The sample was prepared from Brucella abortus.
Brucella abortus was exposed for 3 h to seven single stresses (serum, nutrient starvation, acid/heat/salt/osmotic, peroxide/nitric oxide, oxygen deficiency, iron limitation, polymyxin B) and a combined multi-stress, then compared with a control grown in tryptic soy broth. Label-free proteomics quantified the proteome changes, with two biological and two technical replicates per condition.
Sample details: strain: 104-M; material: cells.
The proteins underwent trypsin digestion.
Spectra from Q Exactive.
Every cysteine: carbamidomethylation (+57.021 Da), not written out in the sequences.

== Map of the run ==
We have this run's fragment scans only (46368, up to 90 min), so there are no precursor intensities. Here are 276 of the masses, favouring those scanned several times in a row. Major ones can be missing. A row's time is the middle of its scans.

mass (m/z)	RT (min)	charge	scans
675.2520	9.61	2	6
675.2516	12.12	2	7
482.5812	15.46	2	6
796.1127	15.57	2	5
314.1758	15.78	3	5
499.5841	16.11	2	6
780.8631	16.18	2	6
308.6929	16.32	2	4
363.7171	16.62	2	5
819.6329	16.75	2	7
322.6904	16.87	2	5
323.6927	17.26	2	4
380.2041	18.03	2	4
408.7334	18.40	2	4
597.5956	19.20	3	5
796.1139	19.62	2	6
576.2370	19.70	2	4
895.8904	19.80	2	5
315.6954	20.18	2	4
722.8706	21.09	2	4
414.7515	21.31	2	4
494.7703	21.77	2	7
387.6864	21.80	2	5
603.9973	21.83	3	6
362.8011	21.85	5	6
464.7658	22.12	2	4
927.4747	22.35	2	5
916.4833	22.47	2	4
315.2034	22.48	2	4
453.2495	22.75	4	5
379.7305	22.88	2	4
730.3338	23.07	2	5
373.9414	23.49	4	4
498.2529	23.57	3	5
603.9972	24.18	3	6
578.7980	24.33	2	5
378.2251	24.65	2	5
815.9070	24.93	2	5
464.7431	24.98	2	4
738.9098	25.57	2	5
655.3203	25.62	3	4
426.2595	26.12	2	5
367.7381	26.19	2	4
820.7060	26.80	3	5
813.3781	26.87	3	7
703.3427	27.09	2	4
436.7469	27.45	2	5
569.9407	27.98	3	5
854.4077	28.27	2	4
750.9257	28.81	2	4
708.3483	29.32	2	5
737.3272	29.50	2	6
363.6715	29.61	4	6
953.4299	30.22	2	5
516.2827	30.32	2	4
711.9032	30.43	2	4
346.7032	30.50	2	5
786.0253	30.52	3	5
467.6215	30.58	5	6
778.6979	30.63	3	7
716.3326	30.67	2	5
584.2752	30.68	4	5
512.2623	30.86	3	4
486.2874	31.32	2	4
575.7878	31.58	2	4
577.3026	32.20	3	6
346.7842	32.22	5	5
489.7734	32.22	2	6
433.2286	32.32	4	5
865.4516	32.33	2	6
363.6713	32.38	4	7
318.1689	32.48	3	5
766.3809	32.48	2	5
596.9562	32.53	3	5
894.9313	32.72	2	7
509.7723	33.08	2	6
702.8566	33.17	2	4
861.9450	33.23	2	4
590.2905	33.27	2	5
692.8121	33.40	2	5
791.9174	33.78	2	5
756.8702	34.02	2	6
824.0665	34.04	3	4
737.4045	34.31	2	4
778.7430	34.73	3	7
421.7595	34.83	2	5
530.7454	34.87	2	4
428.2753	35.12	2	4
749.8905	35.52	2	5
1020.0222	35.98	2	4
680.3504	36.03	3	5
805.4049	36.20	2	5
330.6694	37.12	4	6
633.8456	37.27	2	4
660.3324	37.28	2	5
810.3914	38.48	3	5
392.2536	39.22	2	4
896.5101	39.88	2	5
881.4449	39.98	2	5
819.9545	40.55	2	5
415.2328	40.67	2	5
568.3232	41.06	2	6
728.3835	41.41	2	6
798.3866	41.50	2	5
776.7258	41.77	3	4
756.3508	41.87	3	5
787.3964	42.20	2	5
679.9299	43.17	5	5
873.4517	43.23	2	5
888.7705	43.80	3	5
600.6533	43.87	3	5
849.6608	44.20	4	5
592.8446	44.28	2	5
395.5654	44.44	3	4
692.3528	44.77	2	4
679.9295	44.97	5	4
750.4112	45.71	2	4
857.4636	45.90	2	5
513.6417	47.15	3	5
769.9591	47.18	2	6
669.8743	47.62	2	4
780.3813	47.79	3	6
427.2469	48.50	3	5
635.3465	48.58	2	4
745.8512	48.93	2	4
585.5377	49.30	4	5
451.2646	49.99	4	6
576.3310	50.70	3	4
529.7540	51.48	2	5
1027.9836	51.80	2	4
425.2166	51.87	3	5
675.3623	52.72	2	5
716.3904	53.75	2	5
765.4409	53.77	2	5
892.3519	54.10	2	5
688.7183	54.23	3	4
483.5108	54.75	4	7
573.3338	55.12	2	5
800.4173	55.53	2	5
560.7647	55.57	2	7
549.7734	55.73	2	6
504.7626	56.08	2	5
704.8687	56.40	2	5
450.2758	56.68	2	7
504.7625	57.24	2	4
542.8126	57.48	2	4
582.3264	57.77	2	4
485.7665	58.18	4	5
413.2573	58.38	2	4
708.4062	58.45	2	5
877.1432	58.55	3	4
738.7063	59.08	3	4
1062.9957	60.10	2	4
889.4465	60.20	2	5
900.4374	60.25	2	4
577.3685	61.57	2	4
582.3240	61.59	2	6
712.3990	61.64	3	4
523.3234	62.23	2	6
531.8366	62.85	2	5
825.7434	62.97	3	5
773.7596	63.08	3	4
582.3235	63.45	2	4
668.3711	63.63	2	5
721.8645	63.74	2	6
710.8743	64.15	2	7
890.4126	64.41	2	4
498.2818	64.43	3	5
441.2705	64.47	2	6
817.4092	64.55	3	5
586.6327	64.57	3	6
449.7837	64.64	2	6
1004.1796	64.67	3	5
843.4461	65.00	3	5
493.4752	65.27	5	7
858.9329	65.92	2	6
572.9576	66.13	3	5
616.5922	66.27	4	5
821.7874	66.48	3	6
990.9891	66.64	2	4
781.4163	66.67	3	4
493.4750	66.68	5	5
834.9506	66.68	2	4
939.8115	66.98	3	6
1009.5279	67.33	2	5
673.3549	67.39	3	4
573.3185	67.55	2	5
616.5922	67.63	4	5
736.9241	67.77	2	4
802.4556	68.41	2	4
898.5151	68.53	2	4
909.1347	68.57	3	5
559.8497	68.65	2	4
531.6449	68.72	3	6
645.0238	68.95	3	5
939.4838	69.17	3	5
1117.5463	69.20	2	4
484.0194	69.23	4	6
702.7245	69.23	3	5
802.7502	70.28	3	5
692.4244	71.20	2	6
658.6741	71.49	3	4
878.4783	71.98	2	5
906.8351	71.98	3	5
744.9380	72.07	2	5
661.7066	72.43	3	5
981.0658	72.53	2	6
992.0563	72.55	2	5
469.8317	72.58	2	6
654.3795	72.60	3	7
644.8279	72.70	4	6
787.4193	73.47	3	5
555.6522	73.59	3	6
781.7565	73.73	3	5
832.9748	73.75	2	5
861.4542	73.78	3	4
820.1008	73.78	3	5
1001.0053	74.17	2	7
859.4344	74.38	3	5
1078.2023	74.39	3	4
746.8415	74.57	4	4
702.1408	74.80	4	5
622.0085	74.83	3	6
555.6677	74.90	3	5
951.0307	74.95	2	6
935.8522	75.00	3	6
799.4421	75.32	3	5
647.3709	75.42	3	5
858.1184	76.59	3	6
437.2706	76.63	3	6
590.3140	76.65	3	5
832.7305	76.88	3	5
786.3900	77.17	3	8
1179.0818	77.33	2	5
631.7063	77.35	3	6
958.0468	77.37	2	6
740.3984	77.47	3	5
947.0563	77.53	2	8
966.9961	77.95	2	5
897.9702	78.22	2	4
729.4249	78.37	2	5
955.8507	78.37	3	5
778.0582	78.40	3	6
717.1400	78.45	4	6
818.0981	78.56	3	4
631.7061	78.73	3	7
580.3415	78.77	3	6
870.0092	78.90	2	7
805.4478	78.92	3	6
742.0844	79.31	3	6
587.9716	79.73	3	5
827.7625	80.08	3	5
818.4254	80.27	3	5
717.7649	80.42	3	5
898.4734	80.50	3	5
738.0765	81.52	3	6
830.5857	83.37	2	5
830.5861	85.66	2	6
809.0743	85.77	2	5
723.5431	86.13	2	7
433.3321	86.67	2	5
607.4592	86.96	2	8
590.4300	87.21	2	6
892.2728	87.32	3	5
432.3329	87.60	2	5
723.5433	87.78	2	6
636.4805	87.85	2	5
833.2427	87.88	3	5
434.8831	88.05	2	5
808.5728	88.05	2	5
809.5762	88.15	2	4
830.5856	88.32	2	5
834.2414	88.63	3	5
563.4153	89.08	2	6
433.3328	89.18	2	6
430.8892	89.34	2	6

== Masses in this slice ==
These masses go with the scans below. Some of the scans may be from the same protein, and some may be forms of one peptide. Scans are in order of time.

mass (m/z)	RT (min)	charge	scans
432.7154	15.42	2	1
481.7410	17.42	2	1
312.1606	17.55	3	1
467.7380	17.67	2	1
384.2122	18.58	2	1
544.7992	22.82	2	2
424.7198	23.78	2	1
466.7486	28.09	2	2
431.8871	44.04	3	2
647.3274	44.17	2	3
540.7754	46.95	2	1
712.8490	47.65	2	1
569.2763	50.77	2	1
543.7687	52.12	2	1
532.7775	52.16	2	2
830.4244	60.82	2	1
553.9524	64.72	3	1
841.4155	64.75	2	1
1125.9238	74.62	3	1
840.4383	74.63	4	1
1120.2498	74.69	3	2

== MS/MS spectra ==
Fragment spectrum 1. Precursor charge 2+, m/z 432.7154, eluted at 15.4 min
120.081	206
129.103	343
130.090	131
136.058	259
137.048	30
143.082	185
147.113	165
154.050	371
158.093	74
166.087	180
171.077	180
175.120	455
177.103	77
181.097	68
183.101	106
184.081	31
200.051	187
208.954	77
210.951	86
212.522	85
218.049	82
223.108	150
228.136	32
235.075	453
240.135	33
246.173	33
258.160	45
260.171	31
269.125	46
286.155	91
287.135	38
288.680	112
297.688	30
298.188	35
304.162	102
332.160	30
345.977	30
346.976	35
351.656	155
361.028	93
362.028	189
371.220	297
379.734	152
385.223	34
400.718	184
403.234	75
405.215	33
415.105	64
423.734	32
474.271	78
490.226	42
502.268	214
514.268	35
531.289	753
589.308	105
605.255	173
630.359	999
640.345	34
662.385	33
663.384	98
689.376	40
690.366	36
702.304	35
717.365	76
Fragment matches: y(1) = 175.12 | y(2) = 304.16 | y(3) = 403.23 | y(4) = 474.27 | y(5) = 531.29 | y(6) = 630.36 | b(2) = 235.08 | y(1)-NH3 = 158.09 | y(2)-H2O = 286.16 | y(2)-NH3 = 287.14 | y(3)-H2O = 385.22 | y(5)-NH3 = 514.27 | b(2)-CH4SO = 171.08 | precursor-CH4SO++ = 400.72 | internal VGA = 228.14
Top candidate: SM(+15.99)VGAVER, probability 99%

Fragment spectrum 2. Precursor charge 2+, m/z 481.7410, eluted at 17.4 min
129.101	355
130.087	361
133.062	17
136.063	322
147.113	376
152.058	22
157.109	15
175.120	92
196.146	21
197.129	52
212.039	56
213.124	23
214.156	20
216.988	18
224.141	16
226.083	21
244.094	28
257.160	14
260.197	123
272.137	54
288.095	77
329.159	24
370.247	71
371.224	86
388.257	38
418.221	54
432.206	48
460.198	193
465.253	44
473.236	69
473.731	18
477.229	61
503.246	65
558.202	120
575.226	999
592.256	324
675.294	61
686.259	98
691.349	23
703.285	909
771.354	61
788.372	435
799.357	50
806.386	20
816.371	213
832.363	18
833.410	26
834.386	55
Fragment matches: y(1) = 147.11 | y(2) = 260.20 | y(3) = 388.26 | y(6) = 691.35 | b(2) = 272.14 | b(3) = 329.16 | b(4) = 460.20 | b(5) = 575.23 | b(6) = 703.29 | b(7) = 816.37 | y(1)-NH3 = 130.09 | y(3)-H2O = 370.25 | y(7)-H2O = 788.37 | b(5)-NH3 = 558.20 | b(6)-NH3 = 686.26 | a(4) = 432.21 | a(6) = 675.29 | internal DQ = 244.09
Top candidate: RDGMDQLK, probability 99%

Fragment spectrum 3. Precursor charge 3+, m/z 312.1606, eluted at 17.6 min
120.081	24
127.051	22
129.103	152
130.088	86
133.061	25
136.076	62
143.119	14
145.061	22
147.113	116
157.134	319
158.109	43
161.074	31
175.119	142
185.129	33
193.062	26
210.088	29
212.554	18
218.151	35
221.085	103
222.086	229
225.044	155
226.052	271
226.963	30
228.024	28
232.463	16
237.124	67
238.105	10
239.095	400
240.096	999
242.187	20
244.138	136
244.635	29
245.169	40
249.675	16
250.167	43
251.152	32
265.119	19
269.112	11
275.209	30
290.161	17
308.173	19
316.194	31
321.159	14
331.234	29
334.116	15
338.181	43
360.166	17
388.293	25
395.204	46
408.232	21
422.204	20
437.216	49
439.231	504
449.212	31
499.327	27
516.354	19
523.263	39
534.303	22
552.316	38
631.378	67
Fragment matches: y(1) = 147.11 | y(2) = 275.21 | y(3) = 388.29 | y(4) = 516.35 | y(5) = 631.38 | y(5)++ = 316.19 | y(1)-H2O = 129.10 | y(1)-NH3 = 130.09 | y(4)-NH3 = 499.33 | y(4)-NH3++ = 250.17 | a(2) = 145.06
Top candidate: DGMDQLKK, probability 90%

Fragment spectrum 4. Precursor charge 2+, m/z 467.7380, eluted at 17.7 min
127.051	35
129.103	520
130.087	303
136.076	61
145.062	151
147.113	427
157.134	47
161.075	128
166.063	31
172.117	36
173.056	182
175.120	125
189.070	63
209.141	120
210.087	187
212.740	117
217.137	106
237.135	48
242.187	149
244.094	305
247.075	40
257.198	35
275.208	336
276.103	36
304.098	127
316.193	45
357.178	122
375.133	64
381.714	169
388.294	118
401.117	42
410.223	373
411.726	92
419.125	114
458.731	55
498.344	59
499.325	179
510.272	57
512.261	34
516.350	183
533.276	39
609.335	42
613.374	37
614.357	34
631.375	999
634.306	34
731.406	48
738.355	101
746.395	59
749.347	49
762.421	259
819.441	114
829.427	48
The same neutral mass as scan 3, in a different charge state and at about the same time. Recurring here: scan 3's y(1), y(2), y(3), y(4), y(5) and y(5)++.
Fragment matches: y(1) = 147.11 | y(2) = 275.21 | y(3) = 388.29 | y(4) = 516.35 | y(5) = 631.38 | y(5)++ = 316.19 | y(6) = 762.42 | y(6)++ = 381.71 | y(7) = 819.44 | y(7)++ = 410.22 | b(2) = 173.06 | b(3) = 304.10 | b(4) = 419.13 | y(1)-H2O = 129.10 | y(1)-NH3 = 130.09 | y(2)-H2O = 257.20 | y(4)-H2O = 498.34 | y(4)-NH3 = 499.33 | y(5)-H2O = 613.37 | y(5)-NH3 = 614.36 | b(4)-H2O = 401.12 | a(2) = 145.06 | a(3) = 276.10 | precursor-H2O++ = 458.73 | internal GM-CO = 161.08 | internal GM = 189.07 | internal LK = 242.19 | internal DQ = 244.09 | internal MD = 247.08 | internal DQL = 357.18 | internal MDQ = 375.13
Top candidate: DGMDQLKK, probability 99%

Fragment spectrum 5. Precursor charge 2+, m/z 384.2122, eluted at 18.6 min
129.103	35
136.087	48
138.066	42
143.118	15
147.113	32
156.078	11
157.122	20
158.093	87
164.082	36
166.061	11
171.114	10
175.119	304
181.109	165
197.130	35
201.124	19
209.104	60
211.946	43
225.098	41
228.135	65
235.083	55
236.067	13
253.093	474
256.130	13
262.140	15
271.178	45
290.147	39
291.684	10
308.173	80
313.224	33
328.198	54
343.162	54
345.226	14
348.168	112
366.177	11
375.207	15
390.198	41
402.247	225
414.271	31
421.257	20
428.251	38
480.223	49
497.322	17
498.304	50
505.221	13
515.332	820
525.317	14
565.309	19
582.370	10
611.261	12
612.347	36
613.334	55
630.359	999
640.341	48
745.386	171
Fragment matches: y(1) = 175.12 | y(3) = 345.23 | y(4) = 402.25 | y(5) = 515.33 | y(6) = 630.36 | b(2) = 253.09 | b(3) = 366.18 | b(5) = 480.22 | y(1)-NH3 = 158.09 | y(2)-NH3 = 271.18 | y(3)-NH3 = 328.20 | y(5)-NH3 = 498.30 | y(6)-H2O = 612.35 | y(6)-NH3 = 613.33 | b(2)-H2O = 235.08 | b(3)-H2O = 348.17 | a(2) = 225.10 | precursor-H2O++ = 375.21 | internal LG-CO = 143.12 | internal LG = 171.11 | internal LGG = 228.14 | internal DLGG = 343.16
Top candidate: HDLGGLR, probability 99%

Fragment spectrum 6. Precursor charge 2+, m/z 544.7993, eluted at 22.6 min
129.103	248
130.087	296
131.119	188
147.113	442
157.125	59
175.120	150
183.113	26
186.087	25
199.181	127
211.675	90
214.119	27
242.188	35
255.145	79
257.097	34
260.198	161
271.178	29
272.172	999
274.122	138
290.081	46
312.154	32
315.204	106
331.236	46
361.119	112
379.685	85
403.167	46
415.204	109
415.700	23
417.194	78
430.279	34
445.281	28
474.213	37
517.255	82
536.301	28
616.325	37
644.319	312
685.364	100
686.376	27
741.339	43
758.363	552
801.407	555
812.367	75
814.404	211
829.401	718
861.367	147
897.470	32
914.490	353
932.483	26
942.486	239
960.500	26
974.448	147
Fragment matches: y(1) = 147.11 | y(2) = 260.20 | y(3) = 331.24 | y(4) = 445.28 | y(9) = 932.48 | b(3) = 417.19 | b(4) = 474.21 | b(6) = 644.32 | b(7) = 758.36 | b(7)++ = 379.69 | b(8) = 829.40 | b(8)++ = 415.20 | b(9) = 942.49 | y(1)-H2O = 129.10 | y(1)-NH3 = 130.09 | y(2)-H2O = 242.19 | b(7)-NH3 = 741.34 | b(8)-NH3 = 812.37 | a(6) = 616.33 | a(8) = 801.41 | a(9) = 914.49 | internal NA = 186.09 | internal VN = 214.12
Top candidate: RMEGAVNALK, probability 99%

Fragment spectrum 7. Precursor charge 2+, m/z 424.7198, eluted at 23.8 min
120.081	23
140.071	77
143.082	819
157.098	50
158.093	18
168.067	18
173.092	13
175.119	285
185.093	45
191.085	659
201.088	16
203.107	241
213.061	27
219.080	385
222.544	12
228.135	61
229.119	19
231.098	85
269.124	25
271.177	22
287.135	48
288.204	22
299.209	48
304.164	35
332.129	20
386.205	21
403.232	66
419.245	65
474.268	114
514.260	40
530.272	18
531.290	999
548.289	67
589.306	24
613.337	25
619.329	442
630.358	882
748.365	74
Against scan 1, the neutral mass is about 15.99 Da lighter. Recurring here: scan 1's y(1), y(2), y(3), y(4), y(5) and y(6). Moved by the same mass: that scan's b(2) to 219.08.
Fragment matches: y(1) = 175.12 | y(2) = 304.16 | y(3) = 403.23 | y(4) = 474.27 | y(5) = 531.29 | y(6) = 630.36 | b(2) = 219.08 | y(1)-NH3 = 158.09 | y(2)-NH3 = 287.14 | y(3)-NH3 = 386.21 | y(5)-NH3 = 514.26 | y(6)-NH3 = 613.34 | a(2) = 191.09 | internal VG = 157.10 | internal VGA = 228.14 | internal VE = 229.12
Top candidate: SMVGAVER, probability 99%
Likely co-fragmented peptide: TEAEMLR (2+, m/z 425.21): b(2) = 231.10 | y(2) = 288.20 | y(3) = 419.25 | y(4) = 548.29 | y(5) = 619.33 | y(6) = 748.37

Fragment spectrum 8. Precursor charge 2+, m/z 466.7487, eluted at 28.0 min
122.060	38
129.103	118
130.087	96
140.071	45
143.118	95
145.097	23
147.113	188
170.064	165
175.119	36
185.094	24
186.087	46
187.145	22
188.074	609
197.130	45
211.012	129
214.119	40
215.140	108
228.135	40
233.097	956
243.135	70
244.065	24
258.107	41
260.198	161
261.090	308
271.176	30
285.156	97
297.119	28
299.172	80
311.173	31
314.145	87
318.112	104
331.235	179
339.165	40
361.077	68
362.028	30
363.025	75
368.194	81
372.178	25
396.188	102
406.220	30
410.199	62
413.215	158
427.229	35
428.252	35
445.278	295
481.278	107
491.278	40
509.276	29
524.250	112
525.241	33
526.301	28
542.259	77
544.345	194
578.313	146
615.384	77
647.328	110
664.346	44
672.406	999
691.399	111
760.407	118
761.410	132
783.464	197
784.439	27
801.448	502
Against scan 6, this peptide measures about 156.10 Da lighter. Shared peaks include that scan's y(1), y(2), y(3) and y(4). Moved by the same mass: scan 6's b(3) to 261.09 (b(2) here), b(4) to 318.11 (b(3) here).
Fragment matches: y(1) = 147.11 | y(2) = 260.20 | y(3) = 331.24 | y(4) = 445.28 | y(5) = 544.35 | y(6) = 615.38 | y(7) = 672.41 | y(8) = 801.45 | b(2) = 261.09 | b(3) = 318.11 | y(1)-H2O = 129.10 | y(1)-NH3 = 130.09 | y(4)-NH3 = 428.25 | a(2) = 233.10 | internal NA = 186.09 | internal VN = 214.12 | internal GAV = 228.14 | internal EGA = 258.11 | internal AVN = 285.16 | internal NAL = 299.17
Top candidate: MEGAVNALK, probability 99%

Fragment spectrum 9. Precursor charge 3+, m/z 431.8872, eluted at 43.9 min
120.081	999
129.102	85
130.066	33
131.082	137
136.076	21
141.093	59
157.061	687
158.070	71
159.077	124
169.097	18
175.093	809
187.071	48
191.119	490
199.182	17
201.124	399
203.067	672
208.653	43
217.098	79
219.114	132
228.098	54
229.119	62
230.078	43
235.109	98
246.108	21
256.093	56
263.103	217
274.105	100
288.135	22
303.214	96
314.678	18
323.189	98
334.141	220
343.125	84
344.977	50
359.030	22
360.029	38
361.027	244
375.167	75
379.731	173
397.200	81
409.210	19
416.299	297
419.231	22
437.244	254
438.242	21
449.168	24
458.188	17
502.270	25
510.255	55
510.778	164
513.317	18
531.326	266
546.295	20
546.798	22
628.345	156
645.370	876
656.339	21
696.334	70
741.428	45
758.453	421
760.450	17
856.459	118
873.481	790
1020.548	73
Fragment matches: y(2) = 303.21 | y(3) = 416.30 | y(3)++ = 208.65 | y(4) = 531.33 | y(5) = 645.37 | y(5)++ = 323.19 | y(6) = 758.45 | y(6)++ = 379.73 | y(7) = 873.48 | y(7)++ = 437.24 | y(8) = 1020.55 | y(8)++ = 510.78 | y(9)++ = 546.30 | b(2) = 203.07 | b(3) = 274.11 | y(4)-H2O = 513.32 | y(5)-NH3 = 628.35 | y(5)-NH3++ = 314.68 | y(6)-NH3 = 741.43 | y(7)-NH3 = 856.46 | y(8)-NH3++ = 502.27 | b(3)-H2O = 256.09 | a(3) = 246.11 | internal DA-CO = 159.08 | internal DA = 187.07 | internal AF-CO = 191.12 | internal DI-CO = 201.12 | internal AF = 219.11 | internal DI = 229.12 | internal ND = 230.08 | internal FD-CO = 235.11 | internal FD = 263.10 | internal DAF = 334.14 | internal DAFD = 449.17 | internal DIND = 458.19 | immonium F = 120.08 | y(9)++ 13C = 546.80
Top candidate: SDAFDINDLKR, probability 99%

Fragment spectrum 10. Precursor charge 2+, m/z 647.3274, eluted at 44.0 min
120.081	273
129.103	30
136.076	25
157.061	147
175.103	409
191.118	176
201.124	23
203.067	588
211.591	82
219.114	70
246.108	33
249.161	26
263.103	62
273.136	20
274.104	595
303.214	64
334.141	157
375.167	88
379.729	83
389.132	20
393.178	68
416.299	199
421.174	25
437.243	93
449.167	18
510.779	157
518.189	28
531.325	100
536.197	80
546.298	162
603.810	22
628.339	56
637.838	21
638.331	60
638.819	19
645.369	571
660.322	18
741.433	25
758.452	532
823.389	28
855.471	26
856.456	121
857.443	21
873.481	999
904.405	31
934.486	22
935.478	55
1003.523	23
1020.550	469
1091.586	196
The same neutral mass as scan 9, at another charge and at about the same time. The peaks in common include that scan's y(5), y(6), y(6)++, y(7), y(7)++, y(8), y(8)++ and y(9)++.
Fragment matches: y(2) = 303.21 | y(3) = 416.30 | y(4) = 531.33 | y(5) = 645.37 | y(6) = 758.45 | y(6)++ = 379.73 | y(7) = 873.48 | y(7)++ = 437.24 | y(8) = 1020.55 | y(8)++ = 510.78 | y(9) = 1091.59 | y(9)++ = 546.30 | y(10)++ = 603.81 | b(2) = 203.07 | b(3) = 274.10 | b(4) = 421.17 | b(5) = 536.20 | y(5)-NH3 = 628.34 | y(6)-NH3 = 741.43 | y(7)-H2O = 855.47 | y(7)-NH3 = 856.46 | y(8)-NH3 = 1003.52 | b(5)-H2O = 518.19 | a(3) = 246.11 | a(4) = 393.18 | precursor-NH3++ = 638.82 | internal AF-CO = 191.12 | internal AF = 219.11 | internal FD = 263.10 | internal DAF = 334.14 | internal DAFD = 449.17 | immonium F = 120.08
Top candidate: SDAFDINDLKR, probability 99%

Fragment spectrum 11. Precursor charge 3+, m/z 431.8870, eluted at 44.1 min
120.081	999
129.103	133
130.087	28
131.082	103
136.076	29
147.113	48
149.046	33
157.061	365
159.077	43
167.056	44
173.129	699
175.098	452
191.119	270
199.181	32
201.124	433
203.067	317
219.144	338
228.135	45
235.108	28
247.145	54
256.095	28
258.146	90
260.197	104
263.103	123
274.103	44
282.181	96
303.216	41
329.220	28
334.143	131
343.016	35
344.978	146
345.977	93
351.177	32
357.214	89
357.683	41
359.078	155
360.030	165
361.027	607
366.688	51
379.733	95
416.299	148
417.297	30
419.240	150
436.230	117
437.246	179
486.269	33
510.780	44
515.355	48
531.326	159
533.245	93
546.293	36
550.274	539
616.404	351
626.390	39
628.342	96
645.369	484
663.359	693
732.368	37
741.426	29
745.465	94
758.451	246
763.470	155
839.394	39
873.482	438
The same precursor as scan 9 and at about the same time. Recurring here: scan 9's y(4), y(5), y(6), y(6)++, y(7), y(7)++, y(8)++ and y(9)++.
Fragment matches: y(2) = 303.22 | y(3) = 416.30 | y(4) = 531.33 | y(5) = 645.37 | y(6) = 758.45 | y(6)++ = 379.73 | y(7) = 873.48 | y(7)++ = 437.25 | y(8)++ = 510.78 | y(9)++ = 546.29 | b(2) = 203.07 | b(3) = 274.10 | y(5)-NH3 = 628.34 | y(6)-NH3 = 741.43 | b(3)-H2O = 256.10 | internal DAF = 334.14 | internal DLK = 357.21 | immonium F = 120.08
Top candidate: SDAFDINDLKR, probability 99%

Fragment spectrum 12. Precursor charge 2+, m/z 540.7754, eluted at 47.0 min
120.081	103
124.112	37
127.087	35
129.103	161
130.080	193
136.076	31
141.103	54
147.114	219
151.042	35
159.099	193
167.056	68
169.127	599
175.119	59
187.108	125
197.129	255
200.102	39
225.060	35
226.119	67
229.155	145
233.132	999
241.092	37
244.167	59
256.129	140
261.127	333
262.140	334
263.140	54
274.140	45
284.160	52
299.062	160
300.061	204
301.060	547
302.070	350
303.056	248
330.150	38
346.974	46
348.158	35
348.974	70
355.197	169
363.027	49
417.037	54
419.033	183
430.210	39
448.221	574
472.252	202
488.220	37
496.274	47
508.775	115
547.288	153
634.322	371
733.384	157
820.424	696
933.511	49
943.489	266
Fragment matches: y(1) = 147.11 | y(2) = 262.14 | y(3) = 448.22 | y(4) = 547.29 | y(5) = 634.32 | y(6) = 733.38 | y(7) = 820.42 | y(8) = 933.51 | b(2) = 261.13 | b(3) = 348.16 | y(1)-H2O = 129.10 | y(3)-H2O = 430.21 | b(2)-CH4SO = 197.13 | b(3)-CH4SO = 284.16 | b(3)-H2O = 330.15 | a(2) = 233.13 | precursor-CH4SO++ = 508.78 | internal SV = 187.11 | internal SVS-H2O = 256.13 | internal SVS = 274.14
Top candidate: M(+15.99)LSVSVWDK, probability 99%

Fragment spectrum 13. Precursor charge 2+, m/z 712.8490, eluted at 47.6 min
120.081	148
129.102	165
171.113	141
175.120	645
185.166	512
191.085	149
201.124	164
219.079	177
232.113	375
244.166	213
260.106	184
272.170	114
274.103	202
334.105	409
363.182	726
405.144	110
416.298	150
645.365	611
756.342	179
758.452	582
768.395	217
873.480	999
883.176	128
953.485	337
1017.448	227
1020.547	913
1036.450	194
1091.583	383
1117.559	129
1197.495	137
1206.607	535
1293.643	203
Against scan 10, the neutral mass is about 131.04 Da heavier. Recurring here: that scan's y(3), y(5), y(6), y(7), y(8) and y(9). Moved by the same mass: that scan's b(2) to 334.11 (b(3) here), b(3) to 405.14 (b(4) here).
Fragment matches: y(1) = 175.12 | y(3) = 416.30 | y(5) = 645.37 | y(6) = 758.45 | y(7) = 873.48 | y(8) = 1020.55 | y(9) = 1091.58 | y(10) = 1206.61 | y(11) = 1293.64 | b(2) = 219.08 | b(3) = 334.11 | b(4) = 405.14 | a(2) = 191.09 | internal SDA = 274.10 | immonium F = 120.08
Top candidate: MSDAFDINDLKR, probability 99%

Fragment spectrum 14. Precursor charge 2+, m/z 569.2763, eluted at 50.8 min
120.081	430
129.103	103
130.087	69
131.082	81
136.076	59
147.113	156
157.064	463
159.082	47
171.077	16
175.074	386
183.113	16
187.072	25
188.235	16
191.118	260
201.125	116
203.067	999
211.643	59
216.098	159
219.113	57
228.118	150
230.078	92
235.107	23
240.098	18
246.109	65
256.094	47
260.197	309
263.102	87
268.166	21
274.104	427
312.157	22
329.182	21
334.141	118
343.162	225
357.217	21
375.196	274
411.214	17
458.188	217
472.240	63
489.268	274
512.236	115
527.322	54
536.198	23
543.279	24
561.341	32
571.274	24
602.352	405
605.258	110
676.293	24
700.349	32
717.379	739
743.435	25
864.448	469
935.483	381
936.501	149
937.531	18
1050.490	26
Compared with scan 11, this peptide measures about 156.10 Da lighter. Recurring here: scan 11's b(2) and b(3). Shifted by that mass: that scan's y(2) to 147.11 (y(1) here), y(3) to 260.20 (y(2) here), y(5) to 489.27 (y(4) here), y(6) to 602.35 (y(5) here), y(7) to 717.38 (y(6) here).
Fragment matches: y(1) = 147.11 | y(2) = 260.20 | y(4) = 489.27 | y(5) = 602.35 | y(6) = 717.38 | y(7) = 864.45 | y(8) = 935.48 | b(2) = 203.07 | b(3) = 274.10 | b(5) = 536.20 | y(1)-H2O = 129.10 | y(1)-NH3 = 130.09 | y(3)-H2O = 357.22 | y(4)-NH3 = 472.24 | y(6)-NH3 = 700.35 | b(3)-H2O = 256.09 | a(2) = 175.07 | a(3) = 246.11 | internal DA = 187.07 | internal AF-CO = 191.12 | internal AF = 219.11 | internal ND = 230.08 | internal FD-CO = 235.11 | internal FD = 263.10 | internal DAF = 334.14 | internal DIN = 343.16 | internal DIND = 458.19 | immonium F = 120.08
Top candidate: SDAFDINDLK, probability 99%

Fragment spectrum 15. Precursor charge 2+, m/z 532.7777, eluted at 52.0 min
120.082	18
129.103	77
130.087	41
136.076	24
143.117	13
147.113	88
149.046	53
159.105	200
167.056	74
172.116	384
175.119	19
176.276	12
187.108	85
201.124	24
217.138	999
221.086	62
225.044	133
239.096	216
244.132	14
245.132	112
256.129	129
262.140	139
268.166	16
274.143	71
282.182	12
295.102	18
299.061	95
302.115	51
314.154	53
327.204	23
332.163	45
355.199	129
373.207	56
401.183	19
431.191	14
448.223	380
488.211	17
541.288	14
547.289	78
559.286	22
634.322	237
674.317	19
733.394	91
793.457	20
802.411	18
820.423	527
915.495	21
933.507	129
Against scan 12, the neutral mass is about 16.00 Da lighter. Recurring here: that scan's y(1), y(2), y(3), y(4), y(5), y(6), y(7) and y(8). Shifted by that mass: scan 12's b(2) to 245.13, b(3) to 332.16.
Fragment matches: y(1) = 147.11 | y(2) = 262.14 | y(3) = 448.22 | y(4) = 547.29 | y(5) = 634.32 | y(6) = 733.39 | y(7) = 820.42 | y(8) = 933.51 | b(2) = 245.13 | b(3) = 332.16 | y(1)-H2O = 129.10 | y(1)-NH3 = 130.09 | y(2)-H2O = 244.13 | y(3)-NH3 = 431.19 | y(7)-H2O = 802.41 | y(8)-H2O = 915.50 | b(3)-H2O = 314.15 | a(2) = 217.14 | internal SV = 187.11 | internal LS = 201.12 | internal SVS-H2O = 256.13 | internal SVS = 274.14 | internal WD = 302.12 | internal SVSV = 373.21 | internal VWD = 401.18
Top candidate: MLSVSVWDK, probability 99%

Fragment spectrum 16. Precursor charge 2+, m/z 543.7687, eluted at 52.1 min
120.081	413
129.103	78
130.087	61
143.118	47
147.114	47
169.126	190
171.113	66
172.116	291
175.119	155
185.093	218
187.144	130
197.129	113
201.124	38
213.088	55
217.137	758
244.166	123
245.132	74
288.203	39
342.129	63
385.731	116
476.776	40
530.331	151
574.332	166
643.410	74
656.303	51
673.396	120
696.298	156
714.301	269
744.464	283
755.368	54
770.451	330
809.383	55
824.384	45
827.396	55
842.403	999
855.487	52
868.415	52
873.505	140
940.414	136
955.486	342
Compared with scan 15, this peptide measures about 21.98 Da heavier. Shared peaks include scan 15's b(2) and y(1). Moved by the same mass: that scan's y(5) to 656.30, y(6) to 755.37, y(7) to 842.40, y(8) to 955.49.
Fragment matches: y(1) = 147.11 | y(5) = 656.30 | y(6) = 755.37 | y(7) = 842.40 | y(8) = 955.49 | b(2) = 245.13 | b(8) = 940.41 | y(1)-H2O = 129.10 | y(1)-NH3 = 130.09 | y(7)-H2O = 824.38 | a(2) = 217.14
Top candidate: MLSVSVWDK with a sodium ion in place of a proton (+21.982 Da) (unlocalised), probability 90%

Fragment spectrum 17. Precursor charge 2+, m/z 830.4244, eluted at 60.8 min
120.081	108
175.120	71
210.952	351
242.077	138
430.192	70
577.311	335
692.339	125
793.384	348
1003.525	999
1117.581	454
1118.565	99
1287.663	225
Fragment matches: y(1) = 175.12 | y(5) = 577.31 | y(6) = 692.34 | y(7) = 793.38 | y(9) = 1003.53 | y(12) = 1287.66 | b(5) = 430.19 | b(3)-H2O = 242.08
Top candidate: DSGLGLNPITDGMTLR, probability 99%

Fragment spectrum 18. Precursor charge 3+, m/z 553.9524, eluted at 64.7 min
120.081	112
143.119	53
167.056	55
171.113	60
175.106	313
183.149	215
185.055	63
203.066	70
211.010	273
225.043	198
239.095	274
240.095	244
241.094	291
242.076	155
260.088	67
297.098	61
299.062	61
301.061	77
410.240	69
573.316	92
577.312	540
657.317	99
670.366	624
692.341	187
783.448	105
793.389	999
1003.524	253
The same neutral mass as scan 17, in a different charge state, but 4 min later. Shared peaks include scan 17's y(5), y(6), y(7) and y(9).
Fragment matches: y(5) = 577.31 | y(6) = 692.34 | y(7) = 793.39 | y(9) = 1003.52 | b(2) = 203.07 | b(3) = 260.09 | b(7) = 657.32 | b(2)-H2O = 185.06 | b(3)-H2O = 242.08 | internal GL-CO = 143.12 | internal GL = 171.11
Top candidate: DSGLGLNPITDGMTLR, probability 90%

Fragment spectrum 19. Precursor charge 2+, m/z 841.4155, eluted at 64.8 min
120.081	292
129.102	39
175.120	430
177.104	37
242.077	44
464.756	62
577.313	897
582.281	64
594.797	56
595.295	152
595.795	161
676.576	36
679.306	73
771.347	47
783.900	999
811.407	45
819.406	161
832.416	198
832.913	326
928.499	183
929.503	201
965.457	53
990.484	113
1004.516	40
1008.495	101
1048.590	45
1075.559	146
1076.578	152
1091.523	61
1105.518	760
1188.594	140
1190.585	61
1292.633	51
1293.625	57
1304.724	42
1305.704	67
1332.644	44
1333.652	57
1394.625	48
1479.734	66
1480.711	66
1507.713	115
Fragment matches: nothing assigned
Top candidate: no confident match

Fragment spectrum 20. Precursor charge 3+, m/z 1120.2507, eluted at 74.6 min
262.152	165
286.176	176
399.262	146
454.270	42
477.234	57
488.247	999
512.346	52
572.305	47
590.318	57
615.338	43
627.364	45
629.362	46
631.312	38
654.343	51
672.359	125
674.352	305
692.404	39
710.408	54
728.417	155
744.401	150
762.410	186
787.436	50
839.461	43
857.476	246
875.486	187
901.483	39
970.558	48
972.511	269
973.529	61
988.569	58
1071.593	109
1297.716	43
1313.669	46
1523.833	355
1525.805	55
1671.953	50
Fragment matches: y(2) = 262.15 | y(4) = 488.25 | y(6) = 674.35 | y(7) = 787.44 | y(8) = 901.48 | y(9) = 972.51 | y(10) = 1071.59 | y(12) = 1313.67 | y(14) = 1523.83 | y(14)++ = 762.41 | b(7) = 672.36 | b(7)-H2O = 654.34 | internal IEAY = 477.23
Top candidate: ASASLLEPITIEAYGSTMPINQVANISVPESR, probability 90%

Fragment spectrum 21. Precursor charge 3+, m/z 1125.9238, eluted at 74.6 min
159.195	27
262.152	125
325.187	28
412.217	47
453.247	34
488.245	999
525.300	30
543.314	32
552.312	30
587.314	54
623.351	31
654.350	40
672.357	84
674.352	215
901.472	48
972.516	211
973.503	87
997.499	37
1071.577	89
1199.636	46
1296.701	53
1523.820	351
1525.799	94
Fragment matches: y(2) = 262.15 | y(4) = 488.25 | y(5) = 587.31 | y(6) = 674.35 | y(8) = 901.47 | y(9) = 972.52 | y(10) = 1071.58 | y(11) = 1199.64 | y(14) = 1523.82 | b(6) = 543.31 | b(7) = 672.36 | b(13) = 1296.70 | b(5)-H2O = 412.22 | b(6)-H2O = 525.30 | b(7)-H2O = 654.35 | internal PIN = 325.19 | internal PINQ = 453.25 | internal PINQV = 552.31 | internal PINQVA = 623.35
Top candidate: ASASLLEPITIEAYGSTM(+15.99)PINQVANISVPESR as its M+1 isotope, probability 90%

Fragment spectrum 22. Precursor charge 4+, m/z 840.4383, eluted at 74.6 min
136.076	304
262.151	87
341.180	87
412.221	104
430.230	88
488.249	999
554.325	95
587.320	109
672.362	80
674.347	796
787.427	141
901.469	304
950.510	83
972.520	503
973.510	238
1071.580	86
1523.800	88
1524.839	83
Same neutral mass as scan 20, at another charge and at about the same time. Recurring here: scan 20's y(2), y(4), y(6), y(7), y(8), y(9), y(10) and y(14).
Fragment matches: y(2) = 262.15 | y(4) = 488.25 | y(5) = 587.32 | y(6) = 674.35 | y(7) = 787.43 | y(8) = 901.47 | y(9) = 972.52 | y(10) = 1071.58 | y(14) = 1523.80 | b(5) = 430.23 | b(7) = 672.36 | b(5)-H2O = 412.22 | immonium Y = 136.08
Top candidate: ASASLLEPITIEAYGSTMPINQVANISVPESR, probability 90%

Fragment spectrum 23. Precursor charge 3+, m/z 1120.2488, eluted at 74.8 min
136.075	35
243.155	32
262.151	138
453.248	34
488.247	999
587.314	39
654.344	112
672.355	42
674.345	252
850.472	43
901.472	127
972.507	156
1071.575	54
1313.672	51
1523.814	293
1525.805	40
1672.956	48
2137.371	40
Same neutral mass as scan 22, at another charge and at about the same time. Recurring here: that scan's y(2), y(4), y(5), y(6), y(8), y(9), y(10) and y(14).
Fragment matches: y(2) = 262.15 | y(4) = 488.25 | y(5) = 587.31 | y(6) = 674.35 | y(8) = 901.47 | y(9) = 972.51 | y(10) = 1071.58 | y(12) = 1313.67 | y(14) = 1523.81 | b(7) = 672.36 | b(7)-H2O = 654.34 | internal PINQ = 453.25 | immonium Y = 136.08
Top candidate: ASASLLEPITIEAYGSTMPINQVANISVPESR, probability 90%

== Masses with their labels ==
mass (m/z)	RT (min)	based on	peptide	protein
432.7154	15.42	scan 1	SM(+15.99)VGAVER	frr
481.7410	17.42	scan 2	RDGMDQLK	frr
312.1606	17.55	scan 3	DGMDQLKK	frr
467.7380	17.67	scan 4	DGMDQLKK	frr
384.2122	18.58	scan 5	HDLGGLR	frr
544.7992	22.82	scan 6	RMEGAVNALK	frr
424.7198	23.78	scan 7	SMVGAVER	frr
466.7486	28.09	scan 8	MEGAVNALK	frr
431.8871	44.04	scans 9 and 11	SDAFDINDLKR	frr
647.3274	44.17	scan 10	SDAFDINDLKR	frr
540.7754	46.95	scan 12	M(+15.99)LSVSVWDK	frr
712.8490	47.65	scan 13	MSDAFDINDLKR	frr
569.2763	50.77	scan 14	SDAFDINDLK	frr
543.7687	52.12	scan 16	MLSVSVWDK with a sodium ion in place of a proton (+21.982 Da); the site is not settled	frr
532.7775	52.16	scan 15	MLSVSVWDK	frr
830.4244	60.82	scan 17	DSGLGLNPITDGMTLR	frr
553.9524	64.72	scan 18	DSGLGLNPITDGMTLR	frr
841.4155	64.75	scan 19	not assigned	-
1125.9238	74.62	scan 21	ASASLLEPITIEAYGSTM(+15.99)PINQVANISVPESR as its M+1 isotope	frr
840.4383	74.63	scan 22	ASASLLEPITIEAYGSTMPINQVANISVPESR	frr
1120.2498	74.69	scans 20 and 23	ASASLLEPITIEAYGSTMPINQVANISVPESR	frr

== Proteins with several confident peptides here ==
- Scans 1, 2, 3, 4, 5, 6, 7, 8, 9, 10, 11, 12, 13, 14, 15, 16, 17, 18, 20, 21, 22 and 23: 12 peptides of Ribosome-recycling factor (frr, Q57CY0). These scans cover residues 1-29, 33-81, 85-100 and 134-142 of its 186 residues.